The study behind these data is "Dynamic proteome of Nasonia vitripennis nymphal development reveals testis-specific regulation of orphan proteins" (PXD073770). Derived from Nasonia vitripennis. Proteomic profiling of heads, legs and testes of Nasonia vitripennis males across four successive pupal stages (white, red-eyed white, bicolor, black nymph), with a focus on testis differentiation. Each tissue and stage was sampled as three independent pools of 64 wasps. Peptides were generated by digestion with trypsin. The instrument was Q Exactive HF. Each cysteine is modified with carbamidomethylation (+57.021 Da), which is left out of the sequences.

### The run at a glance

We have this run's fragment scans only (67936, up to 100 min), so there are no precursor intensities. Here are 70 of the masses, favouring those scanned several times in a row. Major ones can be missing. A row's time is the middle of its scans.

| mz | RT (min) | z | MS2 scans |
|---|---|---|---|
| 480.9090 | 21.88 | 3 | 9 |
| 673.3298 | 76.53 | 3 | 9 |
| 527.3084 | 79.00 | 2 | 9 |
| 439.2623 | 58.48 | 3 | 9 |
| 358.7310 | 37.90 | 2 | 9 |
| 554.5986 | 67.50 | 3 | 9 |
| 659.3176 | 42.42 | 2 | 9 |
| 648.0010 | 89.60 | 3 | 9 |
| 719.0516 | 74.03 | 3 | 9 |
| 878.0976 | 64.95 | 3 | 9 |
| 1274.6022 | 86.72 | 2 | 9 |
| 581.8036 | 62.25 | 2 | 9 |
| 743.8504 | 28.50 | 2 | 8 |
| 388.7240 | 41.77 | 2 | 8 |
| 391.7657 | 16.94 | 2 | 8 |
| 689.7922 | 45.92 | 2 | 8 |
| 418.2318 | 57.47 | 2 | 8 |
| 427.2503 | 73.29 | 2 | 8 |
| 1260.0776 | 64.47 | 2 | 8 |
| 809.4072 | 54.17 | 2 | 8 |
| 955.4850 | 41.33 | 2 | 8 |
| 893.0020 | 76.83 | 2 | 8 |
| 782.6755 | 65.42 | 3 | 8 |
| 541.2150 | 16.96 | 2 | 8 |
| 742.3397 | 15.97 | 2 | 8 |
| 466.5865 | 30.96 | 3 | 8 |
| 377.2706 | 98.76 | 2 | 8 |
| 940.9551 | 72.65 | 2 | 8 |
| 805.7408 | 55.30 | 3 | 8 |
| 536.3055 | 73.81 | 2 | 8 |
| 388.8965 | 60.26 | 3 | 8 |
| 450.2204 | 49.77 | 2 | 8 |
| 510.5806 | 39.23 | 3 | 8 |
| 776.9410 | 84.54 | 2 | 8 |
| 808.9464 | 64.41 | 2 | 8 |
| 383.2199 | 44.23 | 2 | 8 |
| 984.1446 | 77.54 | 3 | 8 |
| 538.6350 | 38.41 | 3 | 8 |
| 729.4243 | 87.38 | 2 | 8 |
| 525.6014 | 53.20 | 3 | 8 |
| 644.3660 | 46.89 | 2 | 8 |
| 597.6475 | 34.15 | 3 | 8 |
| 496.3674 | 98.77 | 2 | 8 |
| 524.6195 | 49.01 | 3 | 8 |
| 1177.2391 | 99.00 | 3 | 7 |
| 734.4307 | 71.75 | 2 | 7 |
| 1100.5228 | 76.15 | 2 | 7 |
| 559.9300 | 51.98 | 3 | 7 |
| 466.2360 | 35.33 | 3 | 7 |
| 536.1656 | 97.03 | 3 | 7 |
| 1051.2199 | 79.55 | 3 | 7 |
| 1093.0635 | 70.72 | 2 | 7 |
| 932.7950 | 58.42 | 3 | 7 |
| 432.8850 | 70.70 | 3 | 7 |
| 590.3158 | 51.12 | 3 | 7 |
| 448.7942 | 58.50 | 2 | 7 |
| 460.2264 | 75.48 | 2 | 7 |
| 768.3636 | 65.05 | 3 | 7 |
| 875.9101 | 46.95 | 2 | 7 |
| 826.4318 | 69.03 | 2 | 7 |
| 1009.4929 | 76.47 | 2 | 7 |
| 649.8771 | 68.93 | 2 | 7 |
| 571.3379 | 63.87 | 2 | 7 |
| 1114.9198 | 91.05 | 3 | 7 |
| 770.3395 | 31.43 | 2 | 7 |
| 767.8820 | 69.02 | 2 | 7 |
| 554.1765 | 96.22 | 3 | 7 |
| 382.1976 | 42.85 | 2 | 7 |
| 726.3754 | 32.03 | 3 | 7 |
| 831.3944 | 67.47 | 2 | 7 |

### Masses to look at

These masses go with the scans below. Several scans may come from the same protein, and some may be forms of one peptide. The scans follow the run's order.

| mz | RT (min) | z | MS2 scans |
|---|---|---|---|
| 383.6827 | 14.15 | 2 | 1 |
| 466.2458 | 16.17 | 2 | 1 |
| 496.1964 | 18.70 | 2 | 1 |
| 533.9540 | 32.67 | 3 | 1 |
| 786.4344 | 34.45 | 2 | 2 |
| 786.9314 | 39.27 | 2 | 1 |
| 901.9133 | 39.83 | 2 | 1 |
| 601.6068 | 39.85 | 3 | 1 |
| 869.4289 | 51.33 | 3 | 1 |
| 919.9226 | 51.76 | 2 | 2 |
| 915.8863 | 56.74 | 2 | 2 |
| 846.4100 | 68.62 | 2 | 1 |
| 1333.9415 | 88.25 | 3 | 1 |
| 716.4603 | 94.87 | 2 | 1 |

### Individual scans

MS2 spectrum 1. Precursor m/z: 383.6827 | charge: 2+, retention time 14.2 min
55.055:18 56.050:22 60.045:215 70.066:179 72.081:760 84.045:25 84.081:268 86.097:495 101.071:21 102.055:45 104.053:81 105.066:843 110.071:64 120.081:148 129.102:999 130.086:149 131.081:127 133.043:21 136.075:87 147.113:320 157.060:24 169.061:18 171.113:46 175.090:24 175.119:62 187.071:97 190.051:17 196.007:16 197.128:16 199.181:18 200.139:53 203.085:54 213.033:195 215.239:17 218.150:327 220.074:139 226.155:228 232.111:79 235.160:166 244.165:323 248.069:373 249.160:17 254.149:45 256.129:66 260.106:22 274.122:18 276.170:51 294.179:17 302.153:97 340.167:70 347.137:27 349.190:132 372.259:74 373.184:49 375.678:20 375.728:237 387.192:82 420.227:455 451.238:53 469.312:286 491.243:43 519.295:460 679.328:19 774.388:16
Peak labels:
60.045  a1
72.081  immonium V
84.081  immonium K-NH3
104.053  immonium M
129.102  y1-H2O
130.086  y1-NH3
133.043  immonium C(cam)
147.113  y1
200.139  y2-H2O
218.150  y2
220.074  a2
248.069  b2
274.122  AMA internal
302.153  VAM internal
340.167  y6^2
347.137  b3
349.190  y3
420.227  y4
519.295  y5
679.328  y6
Top candidate: SCVAMAK - very high
Protein: Cuticlin-1 (A0A7M7H8Z0)

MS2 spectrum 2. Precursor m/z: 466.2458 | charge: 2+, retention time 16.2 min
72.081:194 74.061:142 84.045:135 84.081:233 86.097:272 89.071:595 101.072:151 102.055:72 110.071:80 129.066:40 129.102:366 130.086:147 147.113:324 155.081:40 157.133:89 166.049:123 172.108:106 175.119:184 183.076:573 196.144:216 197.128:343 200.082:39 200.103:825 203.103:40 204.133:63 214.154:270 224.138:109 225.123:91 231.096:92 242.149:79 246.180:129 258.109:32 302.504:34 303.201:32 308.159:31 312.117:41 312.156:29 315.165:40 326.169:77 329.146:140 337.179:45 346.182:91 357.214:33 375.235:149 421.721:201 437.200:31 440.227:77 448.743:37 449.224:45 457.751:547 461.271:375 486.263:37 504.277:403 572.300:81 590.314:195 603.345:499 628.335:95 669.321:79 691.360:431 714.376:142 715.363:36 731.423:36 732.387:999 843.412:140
Peak labels:
72.081  immonium V
74.061  immonium T
84.045  immonium E-H2O
101.072  immonium Q
102.055  immonium E
172.108  a2
175.119  y1
183.076  b2-NH3
200.103  b2
203.103  ET-CO internal
231.096  ET internal
258.109  QE internal
312.117  b3-NH3
329.146  b3
375.235  y3
421.721  y7-H2O^2
486.263  y4-H2O
504.277  y4
603.345  y5
714.376  y6-H2O
715.363  y6-NH3
732.387  y6
843.412  y7-NH3
Top candidate: AQEVETVR - very high
Protein: Cuticlin-1 (A0A7M7H8Z0)

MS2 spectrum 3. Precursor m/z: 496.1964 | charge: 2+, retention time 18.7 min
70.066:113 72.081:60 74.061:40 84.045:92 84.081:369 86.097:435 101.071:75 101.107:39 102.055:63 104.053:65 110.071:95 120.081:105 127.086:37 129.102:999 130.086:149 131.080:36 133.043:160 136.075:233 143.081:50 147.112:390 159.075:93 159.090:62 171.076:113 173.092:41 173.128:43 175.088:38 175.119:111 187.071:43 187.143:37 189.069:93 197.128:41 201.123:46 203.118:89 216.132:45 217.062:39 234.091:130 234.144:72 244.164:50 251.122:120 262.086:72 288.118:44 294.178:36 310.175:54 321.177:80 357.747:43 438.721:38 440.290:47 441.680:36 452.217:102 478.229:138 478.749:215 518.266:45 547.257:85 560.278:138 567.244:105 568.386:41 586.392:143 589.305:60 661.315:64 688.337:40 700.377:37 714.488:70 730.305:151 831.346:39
Peak labels:
74.061  immonium T
84.081  immonium K-NH3
101.107  immonium K
104.053  immonium M
129.102  y1-H2O
130.086  y1-NH3
133.043  a1
136.075  immonium Y
147.112  y1
216.132  y2-H2O
234.091  a2
234.144  y2
262.086  b2
321.177  y3
452.217  y4
567.244  y5
730.305  y6
831.346  y7
Top candidate: CTYDMSSK - very high
Protein: Cuticlin-1 (A0A7M7H8Z0)

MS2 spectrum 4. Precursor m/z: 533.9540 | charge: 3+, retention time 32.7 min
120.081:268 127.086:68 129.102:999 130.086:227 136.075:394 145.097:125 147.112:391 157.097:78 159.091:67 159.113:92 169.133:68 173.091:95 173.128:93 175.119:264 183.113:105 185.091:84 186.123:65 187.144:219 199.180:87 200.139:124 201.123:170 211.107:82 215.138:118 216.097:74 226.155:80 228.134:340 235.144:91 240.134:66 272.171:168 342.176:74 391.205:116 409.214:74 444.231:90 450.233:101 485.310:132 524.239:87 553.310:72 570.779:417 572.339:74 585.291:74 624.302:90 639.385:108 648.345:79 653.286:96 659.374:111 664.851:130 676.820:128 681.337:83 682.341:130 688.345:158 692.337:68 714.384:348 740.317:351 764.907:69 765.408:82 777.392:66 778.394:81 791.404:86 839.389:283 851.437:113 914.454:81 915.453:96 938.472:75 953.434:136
Peak labels:
129.102  y1-H2O
130.086  y1-NH3
136.075  immonium Y
145.097  a2
147.112  y1
159.113  y3^2
173.091  b2
639.385  y6
664.851  y12^2
714.384  y13^2
764.907  y14^2
765.408  y14^2 M+1
Top candidate: ATVDRPYASPPQGLK - high
Protein: Arrestin C-terminal-like domain-containing protein (A0A7M7QIC6)

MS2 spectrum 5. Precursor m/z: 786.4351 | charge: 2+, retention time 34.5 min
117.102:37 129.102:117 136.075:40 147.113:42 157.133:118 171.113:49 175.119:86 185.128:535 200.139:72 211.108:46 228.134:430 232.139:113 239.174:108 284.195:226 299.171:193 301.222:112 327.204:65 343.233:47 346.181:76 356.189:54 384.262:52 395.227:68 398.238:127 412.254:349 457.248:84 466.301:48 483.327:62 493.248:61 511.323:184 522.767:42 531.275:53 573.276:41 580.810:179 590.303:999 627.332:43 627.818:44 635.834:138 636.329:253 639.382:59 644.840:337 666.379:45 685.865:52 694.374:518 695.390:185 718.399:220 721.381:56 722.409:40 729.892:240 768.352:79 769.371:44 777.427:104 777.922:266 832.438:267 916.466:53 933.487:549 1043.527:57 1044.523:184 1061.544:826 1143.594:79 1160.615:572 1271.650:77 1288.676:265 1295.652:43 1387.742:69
Peak labels:
157.133  a2
171.113  AV internal
175.119  y1
185.128  b2
200.139  VQ-CO internal
228.134  VQ internal
232.139  y2
284.195  b3
299.171  AVQ internal
327.204  VQV internal
346.181  y3
384.262  a4
395.227  b4-NH3
398.238  AVQV internal
412.254  b4
483.327  a5
493.248  y4
511.323  b5
522.767  y9-NH3^2
531.275  y9^2
573.276  y5-NH3
580.810  y10^2
590.303  y5
635.834  y11-H2O^2
636.329  y11-NH3^2
639.382  b6
644.840  y11^2
685.865  y12-NH3^2
694.374  y12^2
718.399  y6
721.381  y13-NH3^2
729.892  y13^2
777.427  prec-H2O^2
777.922  prec-NH3^2
832.438  y7
916.466  y8-NH3
933.487  y8
1043.527  y9-H2O
1044.523  y9-NH3
1061.544  y9
1143.594  y10-NH3
1160.615  y10
1271.650  y11-NH3
1288.676  y11
1387.742  y12
Top candidate: IAVQVQTNKPFNGR - very high
Protein: Cuticlin-1 (A0A7M7H8Z0)

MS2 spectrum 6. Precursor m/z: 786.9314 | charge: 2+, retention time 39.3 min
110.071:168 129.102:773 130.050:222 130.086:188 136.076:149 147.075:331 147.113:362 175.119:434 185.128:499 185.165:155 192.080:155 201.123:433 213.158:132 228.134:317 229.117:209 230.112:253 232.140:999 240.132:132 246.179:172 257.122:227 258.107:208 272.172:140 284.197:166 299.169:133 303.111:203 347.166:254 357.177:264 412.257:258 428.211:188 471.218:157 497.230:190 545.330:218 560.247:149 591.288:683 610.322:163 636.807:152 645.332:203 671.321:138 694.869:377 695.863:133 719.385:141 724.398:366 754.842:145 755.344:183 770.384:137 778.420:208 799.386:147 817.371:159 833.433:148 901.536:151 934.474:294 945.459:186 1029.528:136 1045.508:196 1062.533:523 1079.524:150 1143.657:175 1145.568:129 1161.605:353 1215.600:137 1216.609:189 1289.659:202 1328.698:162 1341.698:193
Compared with scan 5, the neutral mass is about 0.99 Da heavier. The peaks in common include that scan's b2, b3, b4, y1 and y2. Shifted by that mass: that scan's y3 to 347.166, y5 to 591.288, y6 to 719.385, y7 to 833.433, y8 to 934.474.
Peak labels:
175.119  y1
185.128  b2
232.140  y2
284.197  b3
299.169  AVQ internal
347.166  y3
412.257  b4
591.288  y5
645.332  y11^2
694.869  y12^2
719.385  y6
778.420  prec-NH3^2
833.433  y7
934.474  y8
1045.508  y9-NH3
1062.533  y9
1161.605  y10
1289.659  y11
Top candidate: IAVQVQTNKPFN(+0.98)GR - very high
Protein: Cuticlin-1 (A0A7M7H8Z0)

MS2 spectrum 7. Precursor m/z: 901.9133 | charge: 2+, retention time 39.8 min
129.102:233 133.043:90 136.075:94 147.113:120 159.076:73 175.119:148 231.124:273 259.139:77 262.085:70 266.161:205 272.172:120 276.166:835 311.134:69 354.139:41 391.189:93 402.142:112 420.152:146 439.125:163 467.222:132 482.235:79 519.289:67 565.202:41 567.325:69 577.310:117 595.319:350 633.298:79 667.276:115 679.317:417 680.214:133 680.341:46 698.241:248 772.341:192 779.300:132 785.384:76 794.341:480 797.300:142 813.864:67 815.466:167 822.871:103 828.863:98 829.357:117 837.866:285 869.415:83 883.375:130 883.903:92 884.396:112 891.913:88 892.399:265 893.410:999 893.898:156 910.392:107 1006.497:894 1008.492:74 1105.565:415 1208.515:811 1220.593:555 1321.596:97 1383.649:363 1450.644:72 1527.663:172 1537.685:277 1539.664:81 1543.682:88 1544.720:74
Peak labels:
133.043  immonium C(cam)
136.075  immonium Y
159.076  b2
175.119  y1
259.139  y2-NH3
262.085  TC internal
276.166  y2
391.189  y3
402.142  b4-H2O
420.152  b4
439.125  CYD internal
519.289  y4
565.202  b5-H2O
679.317  y5
698.241  b6
772.341  y12^2
779.300  b7-H2O
794.341  y6
797.300  b7
813.864  y13-H2O^2
822.871  y13^2
893.410  y7
910.392  b8
1006.497  y8
1105.565  y9
1220.593  y10
1383.649  y11
1527.663  b13
1543.682  y12
Top candidate: TGTCYDVIVDCKDTR - high
Protein: Cuticlin-1 (A0A7M7H8Z0)

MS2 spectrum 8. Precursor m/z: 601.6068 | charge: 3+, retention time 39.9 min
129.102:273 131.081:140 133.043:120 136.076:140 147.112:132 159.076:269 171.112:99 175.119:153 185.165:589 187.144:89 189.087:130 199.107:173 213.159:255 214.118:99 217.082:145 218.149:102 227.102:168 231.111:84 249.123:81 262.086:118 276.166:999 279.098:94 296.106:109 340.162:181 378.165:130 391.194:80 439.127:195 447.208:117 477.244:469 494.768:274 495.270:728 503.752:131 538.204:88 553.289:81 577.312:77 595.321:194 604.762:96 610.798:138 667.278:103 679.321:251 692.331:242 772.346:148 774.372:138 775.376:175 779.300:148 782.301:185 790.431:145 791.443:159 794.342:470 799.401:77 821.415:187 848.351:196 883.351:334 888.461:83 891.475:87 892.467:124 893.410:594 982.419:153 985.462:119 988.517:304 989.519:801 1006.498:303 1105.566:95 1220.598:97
Same neutral mass as scan 7, at another charge and at about the same time. The peaks in common include that scan's y3, y5, y6, y7, y8, y9, y10 and y12^2.
Peak labels:
131.081  a2
133.043  immonium C(cam)
136.076  immonium Y
159.076  b2
175.119  y1
276.166  y2
340.162  y5^2
378.165  YDV internal
391.194  y3
439.127  CYD internal
447.208  y7^2
503.752  y8^2
553.289  y9^2
610.798  y10^2
679.321  y5
692.331  y11^2
772.346  y12^2
779.300  b7-H2O
794.342  y6
893.410  y7
1006.498  y8
1105.566  y9
1220.598  y10
Top candidate: TGTCYDVIVDCKDTR - very high
Protein: Cuticlin-1 (A0A7M7H8Z0)

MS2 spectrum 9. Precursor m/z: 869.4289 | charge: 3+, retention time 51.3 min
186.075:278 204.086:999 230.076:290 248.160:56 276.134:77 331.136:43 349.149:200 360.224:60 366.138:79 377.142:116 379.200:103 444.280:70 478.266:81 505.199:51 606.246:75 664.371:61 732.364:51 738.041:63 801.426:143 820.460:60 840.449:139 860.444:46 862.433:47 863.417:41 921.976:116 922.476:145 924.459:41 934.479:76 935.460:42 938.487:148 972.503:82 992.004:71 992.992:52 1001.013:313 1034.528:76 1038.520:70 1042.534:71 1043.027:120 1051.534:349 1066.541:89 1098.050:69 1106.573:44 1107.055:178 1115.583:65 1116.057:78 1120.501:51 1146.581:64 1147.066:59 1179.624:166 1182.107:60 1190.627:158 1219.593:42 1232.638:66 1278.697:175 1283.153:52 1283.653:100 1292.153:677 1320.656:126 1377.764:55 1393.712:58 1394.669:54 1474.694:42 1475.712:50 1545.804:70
Peak labels:
230.076  b3
248.160  y2
276.134  FQ internal
349.149  a4
377.142  b4
379.200  y3
478.266  y4
505.199  b5
606.246  b6
664.371  y6
801.426  y7
840.449  y15^2
863.417  prec-H2O^3
921.976  y16^2
922.476  y16^2 M+1
938.487  y8
972.503  y17^2
992.004  y18-H2O^2
1001.013  y18^2
1042.534  y19-H2O^2
1043.027  y19-NH3^2
1051.534  y19^2
1066.541  y9
1107.055  y20-NH3^2
1179.624  y10
1278.697  y11
1377.764  y12
Top candidate: DGGFQTGTYSNTVVLQHHSVVMTK - very high
Protein: Cuticlin-1 (A0A7M7H8Z0)

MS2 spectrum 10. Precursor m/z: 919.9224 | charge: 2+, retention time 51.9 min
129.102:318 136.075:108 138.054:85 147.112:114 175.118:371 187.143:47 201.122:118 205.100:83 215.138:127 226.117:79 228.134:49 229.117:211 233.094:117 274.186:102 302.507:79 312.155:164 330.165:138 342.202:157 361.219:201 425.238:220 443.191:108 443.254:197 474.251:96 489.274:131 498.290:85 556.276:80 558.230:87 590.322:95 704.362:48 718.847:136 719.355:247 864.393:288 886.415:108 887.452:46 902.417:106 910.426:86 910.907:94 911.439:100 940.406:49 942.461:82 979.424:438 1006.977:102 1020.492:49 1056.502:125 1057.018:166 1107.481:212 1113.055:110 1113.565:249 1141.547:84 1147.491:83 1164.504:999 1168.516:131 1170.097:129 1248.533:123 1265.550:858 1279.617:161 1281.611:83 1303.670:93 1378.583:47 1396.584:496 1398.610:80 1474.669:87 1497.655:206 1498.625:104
Peak labels:
175.118  y1
187.143  LT-CO internal
201.122  a2
205.100  TM-CO internal
215.138  LT internal
229.117  b2
233.094  TM internal
274.186  y2
312.155  DLT-H2O internal
330.165  DLT internal
342.202  b3
361.219  y3
425.238  b4-H2O
443.254  b4
489.274  y4
556.276  b5-H2O
590.322  y5
704.362  y6
864.393  y7
910.907  prec-H2O^2
979.424  y8
1107.481  y9
1147.491  y10-NH3
1164.504  y10
1248.533  y11-NH3
1265.550  y11
1378.583  y12-H2O
1396.584  y12
1497.655  y13
Top candidate: LDLTMTGQDCNTQSVR - very high
Protein: Cuticlin-1 (A0A7M7H8Z0)

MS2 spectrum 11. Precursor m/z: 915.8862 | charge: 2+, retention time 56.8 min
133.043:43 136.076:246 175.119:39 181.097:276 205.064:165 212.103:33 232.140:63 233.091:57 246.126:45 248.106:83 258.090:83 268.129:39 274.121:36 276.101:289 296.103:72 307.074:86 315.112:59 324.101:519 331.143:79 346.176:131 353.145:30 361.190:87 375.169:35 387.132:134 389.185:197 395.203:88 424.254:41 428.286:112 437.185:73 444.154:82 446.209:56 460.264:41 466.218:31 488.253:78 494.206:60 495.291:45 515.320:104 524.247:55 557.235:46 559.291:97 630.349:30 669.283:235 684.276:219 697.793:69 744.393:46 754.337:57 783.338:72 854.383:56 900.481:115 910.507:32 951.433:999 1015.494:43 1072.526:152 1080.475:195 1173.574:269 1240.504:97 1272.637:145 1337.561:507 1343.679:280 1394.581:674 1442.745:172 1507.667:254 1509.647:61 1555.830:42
Peak labels:
133.043  immonium C(cam)
136.076  immonium Y
175.119  y1
232.140  y2
246.126  CL-CO internal
258.090  PC internal
274.121  CL internal
296.103  a2
315.112  GPC internal
324.101  b2
331.143  CLG internal
387.132  PCE internal
395.203  y3
437.185  b3
444.154  GPCE internal
494.206  b4
524.247  y4
557.235  PAVCE internal
669.283  y11^2
684.276  y5
697.793  y12^2
754.337  y13^2
783.338  y6
854.383  y7
951.433  y8
1080.475  y9
1240.504  y10
1337.561  y11
1394.581  y12
1507.667  y13
Top candidate: YCLGPCEPAVCEYGR - very high
Protein: Cuticlin-1 (A0A7M7H8Z0)
Probably mixed in: M(+15.99)GAIVAVTGDGVNDSPALK/2 at m/z 915.97, with b2 205.064, b3 276.101, b4 389.185, y4 428.286, b5 488.253, y5 515.320, b6 559.291, y6 630.349, y7 744.393, y9 900.481, y11 1072.526, y12 1173.574, y13 1272.637, y14 1343.679, y15 1442.745, y16 1555.830

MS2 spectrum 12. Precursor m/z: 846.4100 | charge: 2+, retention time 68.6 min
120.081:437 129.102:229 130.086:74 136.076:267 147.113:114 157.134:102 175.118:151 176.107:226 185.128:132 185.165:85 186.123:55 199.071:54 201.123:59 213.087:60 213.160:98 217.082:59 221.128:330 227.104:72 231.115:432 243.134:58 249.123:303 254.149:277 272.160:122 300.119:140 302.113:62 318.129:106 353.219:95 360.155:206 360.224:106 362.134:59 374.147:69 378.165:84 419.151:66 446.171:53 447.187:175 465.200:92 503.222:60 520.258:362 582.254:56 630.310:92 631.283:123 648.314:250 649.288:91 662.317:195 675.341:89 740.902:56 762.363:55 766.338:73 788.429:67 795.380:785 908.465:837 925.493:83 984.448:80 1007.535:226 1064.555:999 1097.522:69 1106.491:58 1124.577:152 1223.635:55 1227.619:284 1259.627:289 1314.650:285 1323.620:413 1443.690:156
Peak labels:
120.081  immonium F
129.102  y1-H2O
130.086  y1-NH3
136.076  immonium Y
147.113  y1
185.165  VI-CO internal
199.071  ES-H2O internal
213.160  VI internal
217.082  ES internal
221.128  a2
231.115  b2-H2O
249.123  b2
300.119  TES-H2O internal
318.129  TES internal
360.155  b3-H2O
360.224  y3
374.147  CNV internal
378.165  b3
447.187  b4-H2O
465.200  b4
520.258  y4
631.283  y5-NH3
648.314  y5
766.338  b7-H2O
795.380  y6
908.465  y7
1007.535  y8
1064.555  y9
1227.619  y10
1314.650  y11
1443.690  y12
Top candidate: FTESYGVIFQCNVK - very high
Protein: Cuticlin-1 (A0A7M7H8Z0)

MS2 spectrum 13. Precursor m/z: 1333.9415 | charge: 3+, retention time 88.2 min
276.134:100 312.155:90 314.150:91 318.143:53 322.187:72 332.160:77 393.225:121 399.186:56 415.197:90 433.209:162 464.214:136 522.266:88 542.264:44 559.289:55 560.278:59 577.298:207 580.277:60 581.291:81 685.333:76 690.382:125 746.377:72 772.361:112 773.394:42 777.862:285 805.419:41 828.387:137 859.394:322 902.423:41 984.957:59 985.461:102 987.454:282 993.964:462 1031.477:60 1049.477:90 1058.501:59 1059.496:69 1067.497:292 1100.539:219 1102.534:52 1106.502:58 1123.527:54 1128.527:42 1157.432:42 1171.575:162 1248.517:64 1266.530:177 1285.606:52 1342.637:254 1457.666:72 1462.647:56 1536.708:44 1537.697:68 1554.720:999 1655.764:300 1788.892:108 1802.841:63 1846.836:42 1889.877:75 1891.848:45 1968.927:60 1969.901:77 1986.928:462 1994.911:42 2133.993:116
Peak labels:
276.134  FQ internal
312.155  PVD internal
314.150  FPS-H2O internal
318.143  b3-H2O
322.187  y2
332.160  FPS internal
393.225  y3
399.186  PVDS internal
433.209  PSFT internal
464.214  b4
522.266  y4
542.264  y9-NH3^2
559.289  b5-H2O
577.298  b5
685.333  y5
690.382  b6
772.361  y6
777.862  y14^2
828.387  y15^2
859.394  y7
902.423  b8-H2O
984.957  y18-H2O^2
985.461  y18-H2O^2 M+1
987.454  y8
993.964  y18^2
1031.477  b9-H2O
1049.477  b9
1058.501  y19-H2O^2
1067.497  y19^2
1100.539  y9
1106.502  b10
1171.575  y10
1248.517  b11-H2O
1266.530  b11
1285.606  y11
1342.637  y12
1457.666  y13
1462.647  b13
1536.708  y14-H2O
1537.697  y14-NH3
1554.720  y14
1655.764  y15
1802.841  y16
1889.877  y17
1969.901  y18-NH3
1986.928  y18
2133.993  y19
Top candidate: STFQIIDDEGCPVDSSIFPSFTPDGNALQSSYEAFR picked at isotope +2 - very high
Protein: Cuticlin-1 (A0A7M7H8Z0)

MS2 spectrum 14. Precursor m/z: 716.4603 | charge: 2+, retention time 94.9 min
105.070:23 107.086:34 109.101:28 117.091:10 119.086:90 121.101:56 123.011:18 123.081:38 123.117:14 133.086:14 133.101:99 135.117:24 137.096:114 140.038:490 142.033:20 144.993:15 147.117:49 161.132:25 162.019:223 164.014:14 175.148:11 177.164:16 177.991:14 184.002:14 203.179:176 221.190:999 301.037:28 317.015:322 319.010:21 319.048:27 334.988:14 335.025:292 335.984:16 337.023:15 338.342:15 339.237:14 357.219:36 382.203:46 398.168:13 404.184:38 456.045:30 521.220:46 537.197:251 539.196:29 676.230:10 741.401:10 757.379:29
Peak labels: no ion series assigned
Top candidate: none found

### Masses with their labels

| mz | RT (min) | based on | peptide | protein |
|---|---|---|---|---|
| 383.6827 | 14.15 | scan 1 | SCVAMAK | Cuticlin-1 (A0A7M7H8Z0) |
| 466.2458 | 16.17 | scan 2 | AQEVETVR | Cuticlin-1 (A0A7M7H8Z0) |
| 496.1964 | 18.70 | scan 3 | CTYDMSSK | Cuticlin-1 (A0A7M7H8Z0) |
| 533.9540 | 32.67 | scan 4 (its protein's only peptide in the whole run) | ATVDRPYASPPQGLK | Arrestin C-terminal-like domain-containing protein (A0A7M7QIC6) (rests on one peptide) |
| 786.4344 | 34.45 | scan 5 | IAVQVQTNKPFNGR | Cuticlin-1 (A0A7M7H8Z0) |
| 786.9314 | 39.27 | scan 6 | IAVQVQTNKPFN(+0.98)GR | Cuticlin-1 (A0A7M7H8Z0) |
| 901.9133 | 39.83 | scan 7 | TGTCYDVIVDCKDTR | Cuticlin-1 (A0A7M7H8Z0) |
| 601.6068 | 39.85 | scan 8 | TGTCYDVIVDCKDTR | Cuticlin-1 (A0A7M7H8Z0) |
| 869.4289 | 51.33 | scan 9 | DGGFQTGTYSNTVVLQHHSVVMTK | Cuticlin-1 (A0A7M7H8Z0) |
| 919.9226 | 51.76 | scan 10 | LDLTMTGQDCNTQSVR | Cuticlin-1 (A0A7M7H8Z0) |
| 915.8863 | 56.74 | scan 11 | YCLGPCEPAVCEYGR | Cuticlin-1 (A0A7M7H8Z0) |
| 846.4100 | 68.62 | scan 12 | FTESYGVIFQCNVK | Cuticlin-1 (A0A7M7H8Z0) |
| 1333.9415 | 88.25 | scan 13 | STFQIIDDEGCPVDSSIFPSFTPDGNALQSSYEAFR picked at isotope +2 | Cuticlin-1 (A0A7M7H8Z0) |
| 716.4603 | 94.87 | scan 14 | no label | - |

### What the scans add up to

- Scans 1, 2, 3, 5, 6, 7, 8, 9, 10, 11, 12 and 13: 10 peptides of Cuticlin-1 (A0A7M7H8Z0). These scans cover residues 349-377, 399-438, 447-454, 489-496, 519-525 and 529-593 of its 699 residues.